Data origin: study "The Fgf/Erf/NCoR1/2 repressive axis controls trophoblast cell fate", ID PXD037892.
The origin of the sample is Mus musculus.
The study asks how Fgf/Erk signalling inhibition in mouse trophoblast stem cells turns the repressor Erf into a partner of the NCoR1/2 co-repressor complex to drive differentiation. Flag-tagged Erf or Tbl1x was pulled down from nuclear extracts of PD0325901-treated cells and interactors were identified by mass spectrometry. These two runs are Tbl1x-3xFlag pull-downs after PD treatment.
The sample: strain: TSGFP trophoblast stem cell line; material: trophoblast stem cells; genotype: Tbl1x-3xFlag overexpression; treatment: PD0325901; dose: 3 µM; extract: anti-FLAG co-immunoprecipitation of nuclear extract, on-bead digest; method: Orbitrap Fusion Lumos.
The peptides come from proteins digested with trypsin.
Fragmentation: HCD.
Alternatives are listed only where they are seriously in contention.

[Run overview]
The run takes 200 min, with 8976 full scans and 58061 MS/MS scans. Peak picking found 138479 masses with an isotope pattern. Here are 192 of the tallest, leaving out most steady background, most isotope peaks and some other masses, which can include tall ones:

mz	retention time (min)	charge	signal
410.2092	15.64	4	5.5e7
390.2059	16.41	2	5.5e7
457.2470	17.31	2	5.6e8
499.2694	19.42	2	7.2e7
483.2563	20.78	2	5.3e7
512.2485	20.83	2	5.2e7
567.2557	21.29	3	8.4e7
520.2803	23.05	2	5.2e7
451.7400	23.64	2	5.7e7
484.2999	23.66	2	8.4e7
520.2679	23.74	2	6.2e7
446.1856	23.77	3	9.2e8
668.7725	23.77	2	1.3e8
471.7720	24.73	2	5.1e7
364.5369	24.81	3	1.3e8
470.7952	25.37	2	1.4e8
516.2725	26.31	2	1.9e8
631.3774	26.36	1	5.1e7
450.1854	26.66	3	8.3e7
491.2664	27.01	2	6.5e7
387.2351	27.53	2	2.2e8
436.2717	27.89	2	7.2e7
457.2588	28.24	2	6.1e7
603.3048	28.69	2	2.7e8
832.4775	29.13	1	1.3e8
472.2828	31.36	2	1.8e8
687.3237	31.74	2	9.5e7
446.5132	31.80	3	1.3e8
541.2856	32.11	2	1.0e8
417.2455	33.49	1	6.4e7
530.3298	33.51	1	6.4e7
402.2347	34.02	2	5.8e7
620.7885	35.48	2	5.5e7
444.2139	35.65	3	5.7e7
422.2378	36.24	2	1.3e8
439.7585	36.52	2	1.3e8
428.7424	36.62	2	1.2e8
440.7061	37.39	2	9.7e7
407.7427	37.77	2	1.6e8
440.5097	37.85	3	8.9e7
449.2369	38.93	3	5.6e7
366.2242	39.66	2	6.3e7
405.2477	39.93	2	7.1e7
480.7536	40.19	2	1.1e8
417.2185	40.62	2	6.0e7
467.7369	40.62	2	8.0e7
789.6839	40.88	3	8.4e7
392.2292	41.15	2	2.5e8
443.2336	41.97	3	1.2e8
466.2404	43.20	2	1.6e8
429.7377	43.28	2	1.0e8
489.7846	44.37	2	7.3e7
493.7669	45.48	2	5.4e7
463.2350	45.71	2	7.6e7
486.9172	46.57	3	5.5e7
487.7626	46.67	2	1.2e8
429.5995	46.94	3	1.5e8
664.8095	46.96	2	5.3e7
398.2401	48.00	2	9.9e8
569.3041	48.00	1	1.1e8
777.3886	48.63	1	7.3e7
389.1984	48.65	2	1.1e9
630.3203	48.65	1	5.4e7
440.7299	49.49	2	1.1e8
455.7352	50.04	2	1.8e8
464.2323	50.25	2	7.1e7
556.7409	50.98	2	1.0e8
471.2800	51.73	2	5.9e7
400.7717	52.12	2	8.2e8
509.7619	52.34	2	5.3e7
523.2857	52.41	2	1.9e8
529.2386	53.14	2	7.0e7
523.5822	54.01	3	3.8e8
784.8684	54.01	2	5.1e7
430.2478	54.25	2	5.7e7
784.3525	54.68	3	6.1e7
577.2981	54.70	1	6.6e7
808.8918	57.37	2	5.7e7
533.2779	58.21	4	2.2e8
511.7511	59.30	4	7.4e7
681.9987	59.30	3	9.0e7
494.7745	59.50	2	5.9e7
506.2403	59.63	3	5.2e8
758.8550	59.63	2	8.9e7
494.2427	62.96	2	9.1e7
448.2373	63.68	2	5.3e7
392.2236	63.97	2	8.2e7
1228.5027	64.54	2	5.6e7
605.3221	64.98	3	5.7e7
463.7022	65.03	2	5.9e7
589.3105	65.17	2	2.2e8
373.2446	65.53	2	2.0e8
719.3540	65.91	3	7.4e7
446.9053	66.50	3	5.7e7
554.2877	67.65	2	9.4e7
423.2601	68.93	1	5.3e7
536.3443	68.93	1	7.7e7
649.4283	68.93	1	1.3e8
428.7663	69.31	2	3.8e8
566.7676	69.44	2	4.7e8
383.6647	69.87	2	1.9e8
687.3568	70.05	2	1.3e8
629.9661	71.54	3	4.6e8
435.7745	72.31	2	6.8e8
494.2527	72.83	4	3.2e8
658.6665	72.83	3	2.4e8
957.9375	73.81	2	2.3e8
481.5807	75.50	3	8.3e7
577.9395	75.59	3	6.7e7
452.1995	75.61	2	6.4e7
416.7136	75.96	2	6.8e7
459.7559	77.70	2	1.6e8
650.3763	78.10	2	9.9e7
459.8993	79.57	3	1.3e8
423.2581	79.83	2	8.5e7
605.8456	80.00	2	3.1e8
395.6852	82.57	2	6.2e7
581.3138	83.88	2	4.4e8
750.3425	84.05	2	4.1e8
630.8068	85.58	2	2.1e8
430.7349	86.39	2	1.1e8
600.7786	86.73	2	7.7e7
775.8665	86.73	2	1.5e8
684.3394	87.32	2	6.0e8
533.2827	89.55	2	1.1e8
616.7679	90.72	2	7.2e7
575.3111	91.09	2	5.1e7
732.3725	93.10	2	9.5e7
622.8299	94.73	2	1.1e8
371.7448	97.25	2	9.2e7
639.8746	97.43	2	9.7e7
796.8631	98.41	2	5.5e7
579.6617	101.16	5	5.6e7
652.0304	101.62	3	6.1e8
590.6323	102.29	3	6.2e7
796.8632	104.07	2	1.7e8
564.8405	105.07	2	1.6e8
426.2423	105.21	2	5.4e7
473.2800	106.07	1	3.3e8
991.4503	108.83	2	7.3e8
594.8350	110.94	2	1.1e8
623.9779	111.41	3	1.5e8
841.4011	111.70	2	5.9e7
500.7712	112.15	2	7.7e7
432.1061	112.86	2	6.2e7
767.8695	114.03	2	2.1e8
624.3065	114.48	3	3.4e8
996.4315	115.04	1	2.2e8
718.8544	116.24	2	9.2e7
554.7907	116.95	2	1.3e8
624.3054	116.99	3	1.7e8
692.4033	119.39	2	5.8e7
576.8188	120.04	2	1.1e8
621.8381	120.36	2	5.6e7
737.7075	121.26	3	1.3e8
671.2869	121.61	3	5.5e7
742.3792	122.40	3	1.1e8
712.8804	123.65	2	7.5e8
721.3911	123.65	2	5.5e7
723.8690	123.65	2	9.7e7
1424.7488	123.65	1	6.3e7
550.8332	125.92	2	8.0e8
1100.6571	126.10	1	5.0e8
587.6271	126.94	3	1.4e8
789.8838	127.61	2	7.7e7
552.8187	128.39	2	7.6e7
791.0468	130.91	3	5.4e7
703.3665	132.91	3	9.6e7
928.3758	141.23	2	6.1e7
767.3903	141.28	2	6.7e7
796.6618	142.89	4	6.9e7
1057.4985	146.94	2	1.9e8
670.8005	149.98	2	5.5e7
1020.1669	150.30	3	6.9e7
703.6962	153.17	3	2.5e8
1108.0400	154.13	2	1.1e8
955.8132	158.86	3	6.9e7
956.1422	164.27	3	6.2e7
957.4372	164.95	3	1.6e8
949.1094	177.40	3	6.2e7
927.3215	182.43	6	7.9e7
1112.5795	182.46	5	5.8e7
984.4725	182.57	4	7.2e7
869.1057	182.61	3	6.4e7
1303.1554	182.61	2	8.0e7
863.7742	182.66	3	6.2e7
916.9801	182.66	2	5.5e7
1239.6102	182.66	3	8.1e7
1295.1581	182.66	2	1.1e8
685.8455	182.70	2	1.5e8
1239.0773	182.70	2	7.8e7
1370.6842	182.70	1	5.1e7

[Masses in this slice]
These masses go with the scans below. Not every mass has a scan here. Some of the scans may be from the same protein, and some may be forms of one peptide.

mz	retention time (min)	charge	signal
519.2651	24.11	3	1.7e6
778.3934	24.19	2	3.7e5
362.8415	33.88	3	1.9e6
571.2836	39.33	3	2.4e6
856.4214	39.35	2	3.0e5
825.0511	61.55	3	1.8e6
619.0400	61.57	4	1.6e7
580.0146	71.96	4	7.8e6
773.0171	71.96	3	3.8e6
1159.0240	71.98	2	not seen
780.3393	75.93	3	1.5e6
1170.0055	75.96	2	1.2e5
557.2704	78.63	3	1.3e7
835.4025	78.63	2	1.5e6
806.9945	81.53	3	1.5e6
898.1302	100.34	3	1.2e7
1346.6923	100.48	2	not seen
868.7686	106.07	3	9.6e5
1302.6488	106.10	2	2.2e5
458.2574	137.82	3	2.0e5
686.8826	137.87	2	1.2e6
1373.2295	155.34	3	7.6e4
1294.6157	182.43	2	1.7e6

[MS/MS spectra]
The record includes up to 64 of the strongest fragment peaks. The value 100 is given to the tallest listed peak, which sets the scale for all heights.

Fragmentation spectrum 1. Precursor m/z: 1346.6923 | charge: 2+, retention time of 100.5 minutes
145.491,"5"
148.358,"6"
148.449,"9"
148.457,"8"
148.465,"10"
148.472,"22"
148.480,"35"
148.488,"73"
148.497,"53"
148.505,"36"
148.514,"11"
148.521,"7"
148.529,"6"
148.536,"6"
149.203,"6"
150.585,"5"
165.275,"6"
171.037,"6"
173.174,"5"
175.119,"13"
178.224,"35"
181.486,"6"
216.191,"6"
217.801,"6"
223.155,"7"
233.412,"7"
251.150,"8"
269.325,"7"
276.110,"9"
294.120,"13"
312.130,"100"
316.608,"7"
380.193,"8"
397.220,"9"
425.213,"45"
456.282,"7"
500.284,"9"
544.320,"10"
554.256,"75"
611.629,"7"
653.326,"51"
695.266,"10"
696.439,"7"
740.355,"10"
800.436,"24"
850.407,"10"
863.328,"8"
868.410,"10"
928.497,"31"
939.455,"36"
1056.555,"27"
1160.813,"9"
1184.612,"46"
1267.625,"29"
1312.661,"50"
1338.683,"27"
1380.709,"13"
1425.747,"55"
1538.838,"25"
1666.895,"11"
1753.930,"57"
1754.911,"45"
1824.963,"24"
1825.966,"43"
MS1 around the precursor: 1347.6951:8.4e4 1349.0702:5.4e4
Putative IDs:
* SSHIEVSQASQLLQQQQQQQQLR (99%)
From: a variant or close relative of Nuclear receptor corepressor 1 (Ncor1, Q60974)
Ions assigned:
y1 175.119
HI-CO internal 223.155
HI internal 251.150
b3-H2O 294.120
b3 312.130
HIE internal 380.193
a4 397.220
b4 425.213
y4 544.320
b5 554.256
b6 653.326
b7 740.355
y6 800.436
b8-H2O 850.407
b8 868.410
y7 928.497
b9 939.455
y8 1056.555
y9 1184.612
b12 1267.625
y10 1312.661
b13 1380.709
y11 1425.747
y12 1538.838
y13 1666.895
y14 1753.930
y15 1824.963
y15 iso1 1825.966

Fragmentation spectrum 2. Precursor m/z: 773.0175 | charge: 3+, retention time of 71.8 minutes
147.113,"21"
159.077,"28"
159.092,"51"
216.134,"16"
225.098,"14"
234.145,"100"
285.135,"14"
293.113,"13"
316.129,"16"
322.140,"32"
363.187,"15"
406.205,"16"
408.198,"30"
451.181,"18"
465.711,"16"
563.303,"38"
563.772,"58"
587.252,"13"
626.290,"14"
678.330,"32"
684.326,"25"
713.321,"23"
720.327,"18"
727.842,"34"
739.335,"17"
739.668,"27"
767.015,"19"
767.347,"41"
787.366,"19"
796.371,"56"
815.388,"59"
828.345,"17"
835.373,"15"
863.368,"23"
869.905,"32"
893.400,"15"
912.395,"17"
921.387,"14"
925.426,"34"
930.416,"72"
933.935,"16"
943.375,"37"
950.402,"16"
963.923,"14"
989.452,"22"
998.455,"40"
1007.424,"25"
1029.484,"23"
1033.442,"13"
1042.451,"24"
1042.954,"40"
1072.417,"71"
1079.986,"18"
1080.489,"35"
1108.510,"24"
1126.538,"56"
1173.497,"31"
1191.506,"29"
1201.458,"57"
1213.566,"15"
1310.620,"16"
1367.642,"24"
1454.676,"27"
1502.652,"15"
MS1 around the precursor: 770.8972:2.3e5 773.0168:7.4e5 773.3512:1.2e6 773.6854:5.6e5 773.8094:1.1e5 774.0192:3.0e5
Putative IDs:
* TGYEQFHSGPSPVDHDSLESK (99%)
From: a variant or close relative of Nuclear receptor corepressor 1 (Ncor1, Q60974)
Ions assigned:
y1 147.113
b2 159.077
y2-H2O 216.134
HS internal 225.098
y2 234.145
FH internal 285.135
YE internal 293.113
b3 322.140
y3 363.187
y7++ 408.198
b4 451.181
y8++ 465.711
y5 563.303
y10++ 563.772
b11-H2O++ 587.252
y6 678.330
y13++ 684.326
y19+++ 720.327
y14++ 727.842
y20+++ 739.335
y20+++ iso1 739.668
prec-H2O+++ 767.015
prec-NH3+++ 767.347
y15-H2O++ 787.366
y15++ 796.371
y7 815.388
a7 835.373
b7 863.368
y16++ 869.905
b17++ 921.387
y17-NH3++ 925.426
y8 930.416
y17++ 933.935
b8 950.402
y18-H2O++ 989.452
y18++ 998.455
b9 1007.424
y9 1029.484
b19-H2O++ 1033.442
b19++ 1042.451
b19++ iso1 1042.954
y19++ 1079.986
y19++ iso1 1080.489
y10 1126.538
b11-H2O 1173.497
b11 1191.506
y11 1213.566
y12 1310.620
y13 1367.642
y14 1454.676
b14 1502.652

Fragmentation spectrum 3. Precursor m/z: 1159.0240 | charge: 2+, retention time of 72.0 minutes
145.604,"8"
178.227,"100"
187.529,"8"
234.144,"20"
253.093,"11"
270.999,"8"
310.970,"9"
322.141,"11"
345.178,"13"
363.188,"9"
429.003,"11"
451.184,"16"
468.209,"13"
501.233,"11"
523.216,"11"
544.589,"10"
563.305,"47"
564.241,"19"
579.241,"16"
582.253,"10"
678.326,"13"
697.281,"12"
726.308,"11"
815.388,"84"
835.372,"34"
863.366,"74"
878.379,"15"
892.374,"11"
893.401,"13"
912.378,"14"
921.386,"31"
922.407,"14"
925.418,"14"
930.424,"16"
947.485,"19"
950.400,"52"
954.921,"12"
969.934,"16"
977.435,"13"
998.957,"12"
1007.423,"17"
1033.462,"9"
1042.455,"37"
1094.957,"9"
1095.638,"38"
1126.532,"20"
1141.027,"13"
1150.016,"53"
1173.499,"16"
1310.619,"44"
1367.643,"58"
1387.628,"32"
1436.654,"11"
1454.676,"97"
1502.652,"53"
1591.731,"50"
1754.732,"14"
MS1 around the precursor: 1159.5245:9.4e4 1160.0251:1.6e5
The same neutral mass as scan 2, in a different charge state and at about the same time. Shared peaks include that scan's y5, y6, y7, y8, y10, y12, y13 and y14.
Putative IDs:
* TGYEQFHSGPSPVDHDSLESK (99%)
From: a variant or close relative of Nuclear receptor corepressor 1 (Ncor1, Q60974)
Ions assigned:
y2 234.144
DH internal 253.093
b3 322.141
y3-H2O 345.178
y3 363.188
b4 451.184
y5 563.305
PVDHD internal 564.241
b5 579.241
y6 678.326
b6 726.308
y7 815.388
a7 835.372
b7 863.366
b17-H2O++ 912.378
b17++ 921.386
a8 922.407
y17-NH3++ 925.418
y8 930.424
b8 950.400
b9 1007.423
b19++ 1042.455
y10 1126.532
prec-H2O++ 1150.016
b11-H2O 1173.499
y12 1310.619
y13 1367.643
b13 1387.628
y14-H2O 1436.654
y14 1454.676
b14 1502.652
y15 1591.731
b16 1754.732

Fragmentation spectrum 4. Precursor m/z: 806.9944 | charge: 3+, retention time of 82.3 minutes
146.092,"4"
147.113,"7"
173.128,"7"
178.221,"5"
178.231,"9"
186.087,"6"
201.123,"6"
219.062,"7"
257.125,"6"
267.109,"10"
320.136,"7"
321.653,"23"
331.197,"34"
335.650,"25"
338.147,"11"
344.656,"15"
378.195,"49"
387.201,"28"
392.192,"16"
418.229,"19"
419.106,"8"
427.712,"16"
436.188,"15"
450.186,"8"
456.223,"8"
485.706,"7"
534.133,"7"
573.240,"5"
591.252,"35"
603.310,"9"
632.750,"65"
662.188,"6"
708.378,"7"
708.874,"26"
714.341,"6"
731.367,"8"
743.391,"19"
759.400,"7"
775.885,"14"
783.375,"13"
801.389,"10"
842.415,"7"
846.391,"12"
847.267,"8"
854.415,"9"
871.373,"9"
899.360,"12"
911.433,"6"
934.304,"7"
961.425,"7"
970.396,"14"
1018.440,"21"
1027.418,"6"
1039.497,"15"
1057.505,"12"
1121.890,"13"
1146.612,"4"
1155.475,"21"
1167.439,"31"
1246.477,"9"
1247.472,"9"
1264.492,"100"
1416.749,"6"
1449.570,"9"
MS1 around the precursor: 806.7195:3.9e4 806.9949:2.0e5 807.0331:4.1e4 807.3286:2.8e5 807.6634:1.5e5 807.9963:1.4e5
Putative IDs:
* HEAPSS[Phospho]PLAGQPC[Methylthio]GDDQNASPSK (70%)
* HEAPS[Phospho]SPLAGQPC[Methylthio]GDDQNASPSK (25%)
From: a variant or close relative of Nuclear receptor corepressor 1 (Ncor1, Q60974)
Ions assigned for the leading candidate:
y1 147.113
GQ internal 186.087
AGQ internal 257.125
b2 267.109
b3-H2O 320.136
y3 331.197
b3 338.147
b7-H3PO4++ 344.656
y4 418.229
PC[Methylthio]GD internal 419.106
b8++ 450.186
b9++ 485.706
PC[Methylthio]GDD internal 534.133
b6-H3PO4 591.252
y6 603.310
y12++ 632.750
PC[Methylthio]GDDQ internal 662.188
y7-NH3 714.341
y7 731.367
b8-H3PO4 801.389
y8 846.391
a8 871.373
b8 899.360
y9 961.425
b9 970.396
y10 1018.440
b10 1027.418
b11-H3PO4 1057.505
b11 1155.475
y11 1167.439
y12-H2O 1246.477
y12-NH3 1247.472
y12 1264.492
y14 1449.570

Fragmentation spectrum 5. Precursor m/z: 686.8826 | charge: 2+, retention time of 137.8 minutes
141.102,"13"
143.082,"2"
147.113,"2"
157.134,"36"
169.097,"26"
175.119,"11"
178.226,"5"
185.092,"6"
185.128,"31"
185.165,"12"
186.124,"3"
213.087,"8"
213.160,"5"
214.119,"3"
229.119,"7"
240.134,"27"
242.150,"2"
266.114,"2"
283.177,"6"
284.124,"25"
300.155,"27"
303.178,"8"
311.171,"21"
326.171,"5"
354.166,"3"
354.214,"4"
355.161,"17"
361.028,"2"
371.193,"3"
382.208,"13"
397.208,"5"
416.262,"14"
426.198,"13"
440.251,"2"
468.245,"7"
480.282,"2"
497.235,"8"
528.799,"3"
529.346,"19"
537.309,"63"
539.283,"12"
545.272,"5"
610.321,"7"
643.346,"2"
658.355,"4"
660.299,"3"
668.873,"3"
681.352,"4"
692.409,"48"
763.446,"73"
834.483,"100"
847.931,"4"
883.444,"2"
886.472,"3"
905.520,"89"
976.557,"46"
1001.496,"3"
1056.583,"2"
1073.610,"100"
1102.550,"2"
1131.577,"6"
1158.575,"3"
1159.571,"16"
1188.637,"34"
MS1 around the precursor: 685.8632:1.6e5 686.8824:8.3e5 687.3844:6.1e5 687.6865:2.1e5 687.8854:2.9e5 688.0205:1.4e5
Putative IDs:
* ALDPAAAAYLLQR (99%)
From: a variant or close relative of Nuclear receptor corepressor 1 (Ncor1, Q60974)
Ions assigned:
PA-CO internal 141.102
AA internal 143.082
a2 157.134
PA internal 169.097
y1 175.119
DP-CO internal 185.092
b2 185.128
DP internal 213.087
AAA internal 214.119
LD internal 229.119
PAA internal 240.134
LQ internal 242.150
DPA internal 284.124
b3 300.155
y2 303.178
PAAA internal 311.171
LDP internal 326.171
DPAA internal 355.161
PAAAA internal 382.208
b4 397.208
y3 416.262
a5 440.251
b5 468.245
y10-NH3++ 528.799
y4 529.346
y10++ 537.309
b6 539.283
PAAAAY internal 545.272
b7 610.321
b8 681.352
y5 692.409
y6 763.446
y7 834.483
y8 905.520
y9 976.557
y10-NH3 1056.583
y10 1073.610
y11 1188.637

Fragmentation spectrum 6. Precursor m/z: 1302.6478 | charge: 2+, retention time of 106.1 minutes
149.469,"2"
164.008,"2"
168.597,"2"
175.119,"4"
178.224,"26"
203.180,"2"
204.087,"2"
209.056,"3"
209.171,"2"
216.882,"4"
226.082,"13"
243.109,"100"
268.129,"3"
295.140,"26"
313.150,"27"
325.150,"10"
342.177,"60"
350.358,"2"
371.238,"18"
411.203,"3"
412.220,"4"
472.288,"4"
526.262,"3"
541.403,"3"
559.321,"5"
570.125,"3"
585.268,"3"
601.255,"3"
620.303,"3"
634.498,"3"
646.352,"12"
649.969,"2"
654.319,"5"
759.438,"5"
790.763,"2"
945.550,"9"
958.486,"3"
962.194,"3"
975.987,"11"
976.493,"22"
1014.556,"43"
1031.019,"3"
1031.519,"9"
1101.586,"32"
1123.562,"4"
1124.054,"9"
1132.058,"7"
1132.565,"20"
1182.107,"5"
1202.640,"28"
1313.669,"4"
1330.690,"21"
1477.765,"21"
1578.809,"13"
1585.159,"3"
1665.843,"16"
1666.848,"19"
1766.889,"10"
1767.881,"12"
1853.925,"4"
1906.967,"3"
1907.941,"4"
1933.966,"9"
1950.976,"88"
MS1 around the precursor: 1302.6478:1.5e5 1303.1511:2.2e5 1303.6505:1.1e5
Putative IDs:
* NQVPSQPSTSTFQTSPSALSSTPVR (99%)
From: a variant or close relative of Nuclear receptor corepressor 1 (Ncor1, Q60974)
Ions assigned:
y1 175.119
b2-NH3 226.082
b2 243.109
PSQ-H2O internal 295.140
PSQ internal 313.150
b3-NH3 325.150
b3 342.177
y3 371.238
QVPS internal 412.220
y4 472.288
b5 526.262
y5 559.321
y6 646.352
b6 654.319
y7 759.438
y19++ 975.987
y19++ iso1 976.493
y10 1014.556
y20-H2O++ 1031.019
y11 1101.586
y22++ 1132.058
y12 1202.640
y13-NH3 1313.669
y13 1330.690
y14 1477.765
y15 1578.809
y16 1665.843
y16 iso1 1666.848
y17 1766.889
y17 iso1 1767.881
y18 1853.925
y19 1950.976

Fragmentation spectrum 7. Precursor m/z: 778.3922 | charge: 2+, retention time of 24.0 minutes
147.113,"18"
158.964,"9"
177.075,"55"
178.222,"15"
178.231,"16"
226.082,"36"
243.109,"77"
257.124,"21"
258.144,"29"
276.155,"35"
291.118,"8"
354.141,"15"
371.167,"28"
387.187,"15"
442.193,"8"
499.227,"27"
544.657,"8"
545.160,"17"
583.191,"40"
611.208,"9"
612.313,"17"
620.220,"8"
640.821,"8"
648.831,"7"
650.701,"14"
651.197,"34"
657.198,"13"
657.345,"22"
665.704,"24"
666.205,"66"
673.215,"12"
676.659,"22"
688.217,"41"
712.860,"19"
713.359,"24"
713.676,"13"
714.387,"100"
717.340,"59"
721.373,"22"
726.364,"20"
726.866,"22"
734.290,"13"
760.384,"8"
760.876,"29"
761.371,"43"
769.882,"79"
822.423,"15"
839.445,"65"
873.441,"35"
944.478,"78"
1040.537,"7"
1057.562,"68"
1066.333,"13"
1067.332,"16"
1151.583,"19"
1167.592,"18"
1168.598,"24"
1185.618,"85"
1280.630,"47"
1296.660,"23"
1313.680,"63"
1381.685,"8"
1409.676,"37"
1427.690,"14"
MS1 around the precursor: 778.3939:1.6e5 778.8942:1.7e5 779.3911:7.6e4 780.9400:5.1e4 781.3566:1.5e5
Putative IDs:
* NQQQIARPSQEEK (99%)
From: a variant or close relative of Nuclear receptor corepressor 1 (Ncor1, Q60974)
Ions assigned:
y1 147.113
b2-NH3 226.082
b2 243.109
QQ internal 257.124
y2-H2O 258.144
y2 276.155
b3-NH3 354.141
b3 371.167
y3-H2O 387.187
PSQE internal 442.193
b4 499.227
b5 612.313
b11++ 640.821
y11-NH3++ 648.831
y11++ 657.345
y12-NH3++ 712.860
y12-NH3++ iso1 713.359
y6 717.340
y12++ 721.373
prec-NH3++ 769.882
b7-NH3 822.423
b7 839.445
y7 873.441
y8 944.478
y9-NH3 1040.537
y9 1057.562
b10 1151.583
y10-NH3 1168.598
y10 1185.618
b11 1280.630
y11-NH3 1296.660
y11 1313.680
a12 1381.685
b12 1409.676

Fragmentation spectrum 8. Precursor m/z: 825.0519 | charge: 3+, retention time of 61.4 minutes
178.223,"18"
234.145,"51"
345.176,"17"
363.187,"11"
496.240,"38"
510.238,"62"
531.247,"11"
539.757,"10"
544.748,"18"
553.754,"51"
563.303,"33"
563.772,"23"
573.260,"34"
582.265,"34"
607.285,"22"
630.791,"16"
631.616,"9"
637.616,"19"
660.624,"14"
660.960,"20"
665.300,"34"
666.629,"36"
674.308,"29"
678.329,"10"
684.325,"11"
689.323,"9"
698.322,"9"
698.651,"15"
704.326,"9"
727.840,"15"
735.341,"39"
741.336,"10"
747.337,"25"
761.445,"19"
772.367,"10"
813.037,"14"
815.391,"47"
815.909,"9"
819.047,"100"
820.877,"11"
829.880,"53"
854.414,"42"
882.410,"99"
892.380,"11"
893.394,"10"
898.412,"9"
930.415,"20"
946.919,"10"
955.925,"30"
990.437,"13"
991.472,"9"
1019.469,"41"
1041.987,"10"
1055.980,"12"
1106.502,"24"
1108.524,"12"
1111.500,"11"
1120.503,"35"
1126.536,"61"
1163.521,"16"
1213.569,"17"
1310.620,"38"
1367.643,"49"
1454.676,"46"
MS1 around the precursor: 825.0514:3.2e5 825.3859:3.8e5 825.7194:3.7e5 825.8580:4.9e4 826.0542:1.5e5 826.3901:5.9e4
Compared with scan 3, this peptide measures about 156.10 Da heavier. The peaks in common include that scan's y5, y6, y7, y8, y10, y12, y13 and y14. Shifted by that mass: that scan's b4 to 607.285 (b5 here), b5 to 735.341 (b6 here), b6 to 882.410 (b7 here), b7 to 1019.469 (b8 here), b8 to 1106.502 (b9 here).
Putative IDs:
* RTGYEQFHSGPSPVDHDSLESK (99%)
From: a variant or close relative of Nuclear receptor corepressor 1 (Ncor1, Q60974)
Ions assigned:
y2 234.145
y3-H2O 345.176
y3 363.187
PSPVD internal 496.240
b8++ 510.238
b9-H2O++ 544.748
b9++ 553.754
y5 563.303
y10++ 563.772
b10-H2O++ 573.260
b10++ 582.265
b5 607.285
b11++ 630.791
b12-H2O++ 665.300
b12++ 674.308
y6 678.329
y13++ 684.325
y14++ 727.840
b6 735.341
b14++ 772.367
y7 815.391
prec-H2O+++ 819.047
b15-H2O++ 820.877
b15++ 829.880
a7 854.414
b7 882.410
b16++ 898.412
y8 930.415
b17-H2O++ 946.919
b17++ 955.925
b18-H2O++ 990.437
a8 991.472
b8 1019.469
b19++ 1055.980
b9 1106.502
y10-H2O 1108.524
b20-H2O++ 1111.500
b20++ 1120.503
y10 1126.536
b10 1163.521
y11 1213.569
y12 1310.620
y13 1367.643
y14 1454.676

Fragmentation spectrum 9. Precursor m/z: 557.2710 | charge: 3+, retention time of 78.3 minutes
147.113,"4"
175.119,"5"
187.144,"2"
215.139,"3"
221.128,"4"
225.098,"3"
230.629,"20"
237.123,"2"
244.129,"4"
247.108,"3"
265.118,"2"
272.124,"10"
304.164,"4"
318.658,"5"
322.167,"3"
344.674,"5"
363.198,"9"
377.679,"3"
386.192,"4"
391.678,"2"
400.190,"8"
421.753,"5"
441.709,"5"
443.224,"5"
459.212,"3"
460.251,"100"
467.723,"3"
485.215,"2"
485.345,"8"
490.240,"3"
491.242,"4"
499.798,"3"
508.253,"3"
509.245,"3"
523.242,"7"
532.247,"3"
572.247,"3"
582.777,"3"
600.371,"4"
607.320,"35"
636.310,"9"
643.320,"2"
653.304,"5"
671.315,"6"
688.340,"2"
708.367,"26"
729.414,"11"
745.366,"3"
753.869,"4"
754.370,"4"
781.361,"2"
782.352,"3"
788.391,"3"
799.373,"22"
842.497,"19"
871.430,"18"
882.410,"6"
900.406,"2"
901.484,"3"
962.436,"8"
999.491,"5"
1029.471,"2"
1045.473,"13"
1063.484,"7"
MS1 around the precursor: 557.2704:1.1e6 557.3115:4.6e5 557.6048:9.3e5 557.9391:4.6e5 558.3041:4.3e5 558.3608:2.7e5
Putative IDs:
* YPSHSVQYTFPSTR (99%)
From: a variant or close relative of Nuclear receptor corepressor 1 (Ncor1, Q60974)
Ions assigned:
y1 175.119
SH internal 225.098
y4++ 230.629
YT-CO internal 237.123
YT-H2O internal 247.108
YT internal 265.118
y5++ 304.164
y3 363.198
b7-NH3++ 391.678
b7++ 400.190
y4-NH3 443.224
y4 460.251
b4 485.215
y8-H2O++ 491.242
PSHSV internal 508.253
b9-H2O++ 523.242
b9++ 532.247
b5 572.247
y5 607.320
PSHSVQ internal 636.310
a6 643.320
b6-H2O 653.304
b6 671.315
y6 708.367
y13++ 753.869
y13++ iso1 754.370
b7-H2O 781.361
b7-NH3 782.352
b7 799.373
y7 871.430
b8 962.436
y8 999.491
b9-H2O 1045.473
b9 1063.484

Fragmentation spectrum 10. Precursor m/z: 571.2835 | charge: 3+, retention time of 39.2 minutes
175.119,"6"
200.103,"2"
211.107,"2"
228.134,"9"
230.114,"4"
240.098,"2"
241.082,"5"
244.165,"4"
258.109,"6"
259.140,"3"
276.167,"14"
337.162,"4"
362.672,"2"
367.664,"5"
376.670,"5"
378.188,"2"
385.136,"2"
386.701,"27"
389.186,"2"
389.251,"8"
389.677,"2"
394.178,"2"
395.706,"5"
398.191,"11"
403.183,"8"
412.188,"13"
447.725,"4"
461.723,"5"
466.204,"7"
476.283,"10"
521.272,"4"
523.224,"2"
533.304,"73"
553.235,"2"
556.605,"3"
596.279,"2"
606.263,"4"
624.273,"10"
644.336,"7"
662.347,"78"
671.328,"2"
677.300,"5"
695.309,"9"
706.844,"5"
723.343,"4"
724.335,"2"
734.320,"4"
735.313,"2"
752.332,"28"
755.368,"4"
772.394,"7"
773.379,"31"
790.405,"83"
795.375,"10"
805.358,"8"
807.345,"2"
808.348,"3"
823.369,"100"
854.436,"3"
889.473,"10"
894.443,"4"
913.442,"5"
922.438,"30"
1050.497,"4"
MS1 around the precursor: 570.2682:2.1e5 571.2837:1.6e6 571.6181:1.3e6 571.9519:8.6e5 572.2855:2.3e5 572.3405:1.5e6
Putative IDs:
* AQHEGTAGAVQEGSITR (99%)
From: a variant or close relative of Nuclear receptor corepressor 1 (Ncor1, Q60974)
Ions assigned:
y1 175.119
b2 200.103
VQ internal 228.134
GTA internal 230.114
QE-H2O internal 240.098
QE internal 258.109
y2-NH3 259.140
y2 276.167
b3 337.162
b8-H2O++ 367.664
b8++ 376.670
y7-H2O++ 386.701
y3 389.251
y7++ 395.706
b9-H2O++ 403.183
b9++ 412.188
b10++ 461.723
b4 466.204
y4 476.283
b5 523.224
y5 533.304
a6 596.279
b6-H2O 606.263
b6 624.273
y6-H2O 644.336
y6 662.347
b7-H2O 677.300
b7 695.309
a8 724.335
b8-H2O 734.320
b8 752.332
y7-H2O 772.394
y7-NH3 773.379
y7 790.405
a9 795.375
b9-H2O 805.358
b9 823.369
y8 889.473
a10 894.443
b10 922.438
b11 1050.497

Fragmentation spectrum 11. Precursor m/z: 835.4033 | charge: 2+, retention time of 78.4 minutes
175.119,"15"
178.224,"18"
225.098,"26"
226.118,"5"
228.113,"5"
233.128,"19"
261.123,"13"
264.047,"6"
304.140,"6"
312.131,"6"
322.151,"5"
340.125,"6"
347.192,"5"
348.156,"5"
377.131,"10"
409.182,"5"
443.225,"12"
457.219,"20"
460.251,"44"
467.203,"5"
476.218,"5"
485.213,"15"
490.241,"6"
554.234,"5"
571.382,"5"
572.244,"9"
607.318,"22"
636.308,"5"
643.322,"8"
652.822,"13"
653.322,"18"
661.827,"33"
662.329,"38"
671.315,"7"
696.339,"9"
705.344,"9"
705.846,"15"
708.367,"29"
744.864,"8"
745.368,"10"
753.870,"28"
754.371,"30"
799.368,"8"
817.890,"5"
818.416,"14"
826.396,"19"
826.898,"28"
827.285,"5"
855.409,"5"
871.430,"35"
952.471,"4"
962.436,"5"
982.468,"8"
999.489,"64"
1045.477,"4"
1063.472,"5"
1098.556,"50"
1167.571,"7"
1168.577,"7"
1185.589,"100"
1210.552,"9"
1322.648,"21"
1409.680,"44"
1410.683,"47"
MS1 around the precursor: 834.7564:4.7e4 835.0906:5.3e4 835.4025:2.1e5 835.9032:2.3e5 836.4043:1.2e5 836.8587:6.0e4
The same neutral mass as scan 9, in a different charge state and at about the same time. The peaks in common include that scan's b8, y1, y4, y5, y6, y7, y8 and y13++.
Putative IDs:
* YPSHSVQYTFPSTR (99%)
From: a variant or close relative of Nuclear receptor corepressor 1 (Ncor1, Q60974)
Ions assigned:
y1 175.119
SH internal 225.098
a2 233.128
b2 261.123
PSH-H2O internal 304.140
SHS internal 312.131
PSH internal 322.151
b3 348.156
PSHS internal 409.182
y4-NH3 443.225
a4 457.219
y4 460.251
b4-H2O 467.203
b4 485.213
b5-H2O 554.234
b5 572.244
y5 607.318
PSHSVQ internal 636.308
a6 643.322
y11-H2O++ 652.822
y11-H2O++ iso1 653.322
y11++ 661.827
y11++ iso1 662.329
b6 671.315
y12-H2O++ 696.339
y12++ 705.344
y12++ iso1 705.846
y6 708.367
y13-H2O++ 744.864
y13-H2O++ iso1 745.368
y13++ 753.870
y13++ iso1 754.371
b7 799.368
prec-H2O++ 826.396
prec-H2O++ iso1 826.898
y7 871.430
b8 962.436
y8-NH3 982.468
y8 999.489
b9-H2O 1045.477
y9 1098.556
y10-H2O 1167.571
y10-H2O iso1 1168.577
y10 1185.589
b10 1210.552
y11 1322.648
y12 1409.680
y12 iso1 1410.683

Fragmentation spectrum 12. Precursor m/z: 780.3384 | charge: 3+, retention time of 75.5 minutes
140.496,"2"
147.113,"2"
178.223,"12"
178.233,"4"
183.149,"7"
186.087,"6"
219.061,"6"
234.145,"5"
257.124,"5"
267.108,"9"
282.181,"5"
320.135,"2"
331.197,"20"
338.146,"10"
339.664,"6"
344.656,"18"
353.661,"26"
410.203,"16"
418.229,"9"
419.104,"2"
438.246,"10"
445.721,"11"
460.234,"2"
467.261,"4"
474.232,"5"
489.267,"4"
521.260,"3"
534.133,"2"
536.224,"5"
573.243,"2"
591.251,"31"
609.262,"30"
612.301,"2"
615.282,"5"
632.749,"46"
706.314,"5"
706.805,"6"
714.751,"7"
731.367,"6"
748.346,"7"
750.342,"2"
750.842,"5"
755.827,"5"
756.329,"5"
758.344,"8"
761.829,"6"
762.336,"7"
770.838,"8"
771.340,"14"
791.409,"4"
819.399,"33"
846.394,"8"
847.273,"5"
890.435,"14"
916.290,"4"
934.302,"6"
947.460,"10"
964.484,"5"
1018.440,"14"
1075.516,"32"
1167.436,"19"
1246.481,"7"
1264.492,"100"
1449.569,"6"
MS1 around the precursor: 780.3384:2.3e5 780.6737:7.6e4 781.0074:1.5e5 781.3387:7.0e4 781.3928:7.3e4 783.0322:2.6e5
Putative IDs:
* HEAPSSPLAGQPC[Methylthio]GDDQNASPSK (99%)
From: a variant or close relative of Nuclear receptor corepressor 1 (Ncor1, Q60974)
Ions assigned:
y1 147.113
GQ internal 186.087
y2 234.145
AGQ internal 257.124
b2 267.108
PLA internal 282.181
b3-H2O 320.135
y3 331.197
b3 338.146
b7-H2O++ 344.656
b7++ 353.661
b8++ 410.203
y4 418.229
PC[Methylthio]GD internal 419.104
b9++ 445.721
PLAGQ internal 467.261
b10++ 474.232
y5 489.267
PC[Methylthio]GDD internal 534.133
b6-H2O 591.251
b6 609.262
y12++ 632.749
b7 706.314
y7 731.367
a8 791.409
b8 819.399
y8 846.394
b9 890.435
b10 947.460
y10 1018.440
b11 1075.516
y11 1167.436
y12-H2O 1246.481
y12 1264.492
y14 1449.569

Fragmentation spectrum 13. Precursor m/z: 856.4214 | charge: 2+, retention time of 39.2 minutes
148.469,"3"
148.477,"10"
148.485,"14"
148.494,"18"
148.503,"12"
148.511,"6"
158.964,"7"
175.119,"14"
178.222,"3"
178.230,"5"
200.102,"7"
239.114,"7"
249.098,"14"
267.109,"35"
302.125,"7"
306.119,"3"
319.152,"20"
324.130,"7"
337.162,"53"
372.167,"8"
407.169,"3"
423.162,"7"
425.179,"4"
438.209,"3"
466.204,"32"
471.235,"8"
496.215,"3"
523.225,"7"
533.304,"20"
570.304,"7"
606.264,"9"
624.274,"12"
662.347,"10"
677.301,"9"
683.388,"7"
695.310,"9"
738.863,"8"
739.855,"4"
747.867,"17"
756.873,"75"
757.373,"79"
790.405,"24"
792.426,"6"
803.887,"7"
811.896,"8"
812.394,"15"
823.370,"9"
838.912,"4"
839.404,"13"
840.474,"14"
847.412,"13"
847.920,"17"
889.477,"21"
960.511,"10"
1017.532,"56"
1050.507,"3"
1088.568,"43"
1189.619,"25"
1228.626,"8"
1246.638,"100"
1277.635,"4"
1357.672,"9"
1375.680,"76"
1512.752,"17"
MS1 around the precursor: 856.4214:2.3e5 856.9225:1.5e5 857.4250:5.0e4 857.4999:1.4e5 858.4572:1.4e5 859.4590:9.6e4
Same neutral mass as scan 10, in a different charge state and at about the same time. The peaks in common include scan 10's b6, b7, b9, y1, y5, y6, y7 and y8.
Putative IDs:
* AQHEGTAGAVQEGSITR (99%)
From: a variant or close relative of Nuclear receptor corepressor 1 (Ncor1, Q60974)
Ions assigned:
y1 175.119
b2 200.102
HE-CO internal 239.114
HE-H2O internal 249.098
HE internal 267.109
HEG-H2O internal 306.119
b3-H2O 319.152
HEG internal 324.130
b3 337.162
HEGT internal 425.179
a4 438.209
b4 466.204
b5 523.225
y5 533.304
b6-H2O 606.264
b6 624.274
y6 662.347
b7-H2O 677.301
b7 695.310
y15-H2O++ 747.867
y15++ 756.873
y15++ iso1 757.373
y7 790.405
y16-H2O++ 811.896
y16-NH3++ 812.394
b9 823.370
prec-H2O++ 847.412
prec-H2O++ iso1 847.920
y8 889.477
y9 960.511
y10 1017.532
y11 1088.568
y12 1189.619
y13-H2O 1228.626
y13 1246.638
y14-H2O 1357.672
y14 1375.680
y15 1512.752

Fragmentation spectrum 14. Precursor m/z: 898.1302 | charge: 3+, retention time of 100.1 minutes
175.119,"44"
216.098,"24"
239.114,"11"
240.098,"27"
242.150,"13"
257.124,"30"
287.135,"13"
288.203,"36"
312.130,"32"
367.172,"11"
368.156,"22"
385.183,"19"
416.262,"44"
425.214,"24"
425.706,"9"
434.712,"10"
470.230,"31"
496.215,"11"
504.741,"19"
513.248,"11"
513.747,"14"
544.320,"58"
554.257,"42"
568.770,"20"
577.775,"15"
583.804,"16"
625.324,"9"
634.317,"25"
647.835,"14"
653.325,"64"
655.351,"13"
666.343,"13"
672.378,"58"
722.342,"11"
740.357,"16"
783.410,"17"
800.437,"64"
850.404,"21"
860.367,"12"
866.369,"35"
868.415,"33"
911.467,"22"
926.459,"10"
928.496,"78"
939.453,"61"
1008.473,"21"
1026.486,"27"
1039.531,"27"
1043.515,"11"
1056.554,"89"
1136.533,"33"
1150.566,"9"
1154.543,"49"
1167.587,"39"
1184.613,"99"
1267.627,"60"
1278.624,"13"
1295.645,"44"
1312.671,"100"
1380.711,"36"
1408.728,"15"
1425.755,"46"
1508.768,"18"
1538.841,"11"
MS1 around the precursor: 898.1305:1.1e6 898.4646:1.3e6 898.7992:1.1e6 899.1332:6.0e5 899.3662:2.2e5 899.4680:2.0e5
The same neutral mass as scan 1, at another charge and at about the same time. The peaks in common include that scan's y4, y6, y7, y8, y9, y10, y11 and y12.
Putative IDs:
* SSHIEVSQASQLLQQQQQQQQLR (99%)
From: a variant or close relative of Nuclear receptor corepressor 1 (Ncor1, Q60974)
Ions assigned:
y1 175.119
SQ internal 216.098
QL internal 242.150
QQ internal 257.124
SQA internal 287.135
y2 288.203
b3 312.130
QQQ internal 385.183
y3 416.262
b4 425.214
b8-H2O++ 425.706
b8++ 434.712
b9++ 470.230
b10-H2O++ 504.741
b10++ 513.747
y4 544.320
b5 554.257
b11-H2O++ 568.770
b11++ 577.775
b12++ 634.317
b6 653.325
y5-NH3 655.351
y5 672.378
b7-H2O 722.342
b7 740.357
y6-NH3 783.410
y6 800.437
b8-H2O 850.404
b8 868.415
y7-NH3 911.467
y7 928.496
b9 939.453
b10-H2O 1008.473
b10 1026.486
y8-NH3 1039.531
y8 1056.554
b11-H2O 1136.533
b11 1154.543
y9-NH3 1167.587
y9 1184.613
b12 1267.627
y10-NH3 1295.645
y10 1312.671
b13 1380.711
y11-NH3 1408.728
y11 1425.755
b14 1508.768
y12 1538.841

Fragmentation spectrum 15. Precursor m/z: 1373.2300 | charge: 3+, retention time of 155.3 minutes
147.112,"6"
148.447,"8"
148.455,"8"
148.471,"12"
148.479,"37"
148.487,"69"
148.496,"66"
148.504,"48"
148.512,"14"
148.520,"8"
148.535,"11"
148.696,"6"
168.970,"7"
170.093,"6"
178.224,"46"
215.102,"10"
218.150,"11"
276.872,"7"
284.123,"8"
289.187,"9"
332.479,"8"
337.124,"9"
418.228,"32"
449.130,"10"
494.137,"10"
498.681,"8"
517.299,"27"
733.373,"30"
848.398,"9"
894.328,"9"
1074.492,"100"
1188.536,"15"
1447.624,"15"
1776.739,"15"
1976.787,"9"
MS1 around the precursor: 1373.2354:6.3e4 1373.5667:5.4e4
Putative IDs:
* DVSQC[Methylthio]ESVASTVSAQEDEDIEASNEEENPEDSEVEAAK selected as M+2 (45%)
* DVSQC[Methylthio]ESVASTVSAQ[Deamidated]EDEDIEASNEEENPEDSEVEAAK selected as M+1 (35%)
* DVSQC[Methylthio]ESVASTVSAQEDEDIEASN[Deamidated]EEENPEDSEVEAAK selected as M+1 (5%)
* something else (15%)
From: a variant or close relative of Nuclear receptor corepressor 1 (Ncor1, Q60974)
Ions assigned for the leading candidate:
y1 147.112
b2 215.102
y2 218.150
b3-H2O 284.123
y3 289.187
y4 418.228
SQC[Methylthio]E internal 494.137
y5 517.299
y7 733.373
y8 848.398
b8 894.328
y10 1074.492
y11 1188.536
y16 1776.739

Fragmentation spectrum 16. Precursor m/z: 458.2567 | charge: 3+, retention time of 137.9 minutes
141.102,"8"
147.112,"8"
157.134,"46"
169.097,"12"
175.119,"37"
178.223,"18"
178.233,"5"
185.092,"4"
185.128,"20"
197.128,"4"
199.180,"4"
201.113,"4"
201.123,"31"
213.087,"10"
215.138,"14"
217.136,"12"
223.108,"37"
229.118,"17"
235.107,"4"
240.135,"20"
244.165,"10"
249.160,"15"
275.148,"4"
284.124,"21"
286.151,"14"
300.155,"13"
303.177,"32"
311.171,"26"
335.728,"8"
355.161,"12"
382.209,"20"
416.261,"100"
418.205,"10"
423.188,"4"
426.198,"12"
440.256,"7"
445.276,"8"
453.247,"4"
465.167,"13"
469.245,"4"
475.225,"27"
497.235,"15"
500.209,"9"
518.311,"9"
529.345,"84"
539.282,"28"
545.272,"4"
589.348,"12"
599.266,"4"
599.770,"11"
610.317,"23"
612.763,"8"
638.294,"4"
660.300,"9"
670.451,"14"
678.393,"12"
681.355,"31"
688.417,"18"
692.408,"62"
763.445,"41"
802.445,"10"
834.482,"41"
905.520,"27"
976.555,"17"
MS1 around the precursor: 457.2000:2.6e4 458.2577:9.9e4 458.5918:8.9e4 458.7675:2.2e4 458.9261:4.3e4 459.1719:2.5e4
The same neutral mass as scan 5, in a different charge state and at about the same time. Recurring here: that scan's y2, y3, y4, y5, y6, y7, y8 and y9.
Putative IDs:
* ALDPAAAAYLLQR (99%)
From: a variant or close relative of Nuclear receptor corepressor 1 (Ncor1, Q60974)
Ions assigned:
PA-CO internal 141.102
a2 157.134
PA internal 169.097
y1 175.119
DP-CO internal 185.092
b2 185.128
LD-CO internal 201.123
DP internal 213.087
LD internal 229.118
AY internal 235.107
PAA internal 240.135
DPA internal 284.124
y2-NH3 286.151
b3 300.155
y2 303.177
PAAA internal 311.171
DPAA internal 355.161
PAAAA internal 382.209
y3 416.261
y4 529.345
b6 539.282
PAAAAY internal 545.272
b7 610.317
b8 681.355
y5 692.408
y6 763.445
y7 834.482
y8 905.520
y9 976.555

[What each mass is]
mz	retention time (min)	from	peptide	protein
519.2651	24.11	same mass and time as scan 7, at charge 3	NQQQIARPSQEEK	a variant or close relative of Ncor1
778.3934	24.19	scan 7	NQQQIARPSQEEK	a variant or close relative of Ncor1
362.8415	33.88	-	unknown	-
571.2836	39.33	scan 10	AQHEGTAGAVQEGSITR	a variant or close relative of Ncor1
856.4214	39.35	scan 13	AQHEGTAGAVQEGSITR	a variant or close relative of Ncor1
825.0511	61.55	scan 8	RTGYEQFHSGPSPVDHDSLESK	a variant or close relative of Ncor1
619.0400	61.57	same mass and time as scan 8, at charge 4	RTGYEQFHSGPSPVDHDSLESK	a variant or close relative of Ncor1
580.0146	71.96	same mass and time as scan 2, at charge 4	TGYEQFHSGPSPVDHDSLESK	a variant or close relative of Ncor1
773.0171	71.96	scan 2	TGYEQFHSGPSPVDHDSLESK	a variant or close relative of Ncor1
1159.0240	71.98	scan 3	TGYEQFHSGPSPVDHDSLESK	a variant or close relative of Ncor1
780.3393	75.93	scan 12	HEAPSSPLAGQPC[Methylthio]GDDQNASPSK	a variant or close relative of Ncor1
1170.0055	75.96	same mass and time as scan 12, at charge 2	HEAPSSPLAGQPC[Methylthio]GDDQNASPSK	a variant or close relative of Ncor1
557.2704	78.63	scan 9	YPSHSVQYTFPSTR	a variant or close relative of Ncor1
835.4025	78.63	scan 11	YPSHSVQYTFPSTR	a variant or close relative of Ncor1
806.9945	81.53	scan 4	HEAPSS[Phospho]PLAGQPC[Methylthio]GDDQNASPSK (site uncertain)	a variant or close relative of Ncor1
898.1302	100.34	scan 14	SSHIEVSQASQLLQQQQQQQQLR	a variant or close relative of Ncor1
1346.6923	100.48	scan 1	SSHIEVSQASQLLQQQQQQQQLR	a variant or close relative of Ncor1
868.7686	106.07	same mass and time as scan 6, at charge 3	NQVPSQPSTSTFQTSPSALSSTPVR	a variant or close relative of Ncor1
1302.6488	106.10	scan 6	NQVPSQPSTSTFQTSPSALSSTPVR	a variant or close relative of Ncor1
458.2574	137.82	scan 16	ALDPAAAAYLLQR	a variant or close relative of Ncor1
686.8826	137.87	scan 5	ALDPAAAAYLLQR	a variant or close relative of Ncor1
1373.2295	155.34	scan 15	DVSQC[Methylthio]ESVASTVSAQEDEDIEASNEEENPEDSEVEAAK selected as M+2 (uncertain)	a variant or close relative of Ncor1
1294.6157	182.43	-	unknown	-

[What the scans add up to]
- Scans 1, 2, 3, 4, 5, 6, 7, 8, 9, 10, 11, 12, 13, 14, 15 and 16: 10 peptides of Nuclear receptor corepressor 1 (Ncor1, Q60974) or of its close relatives.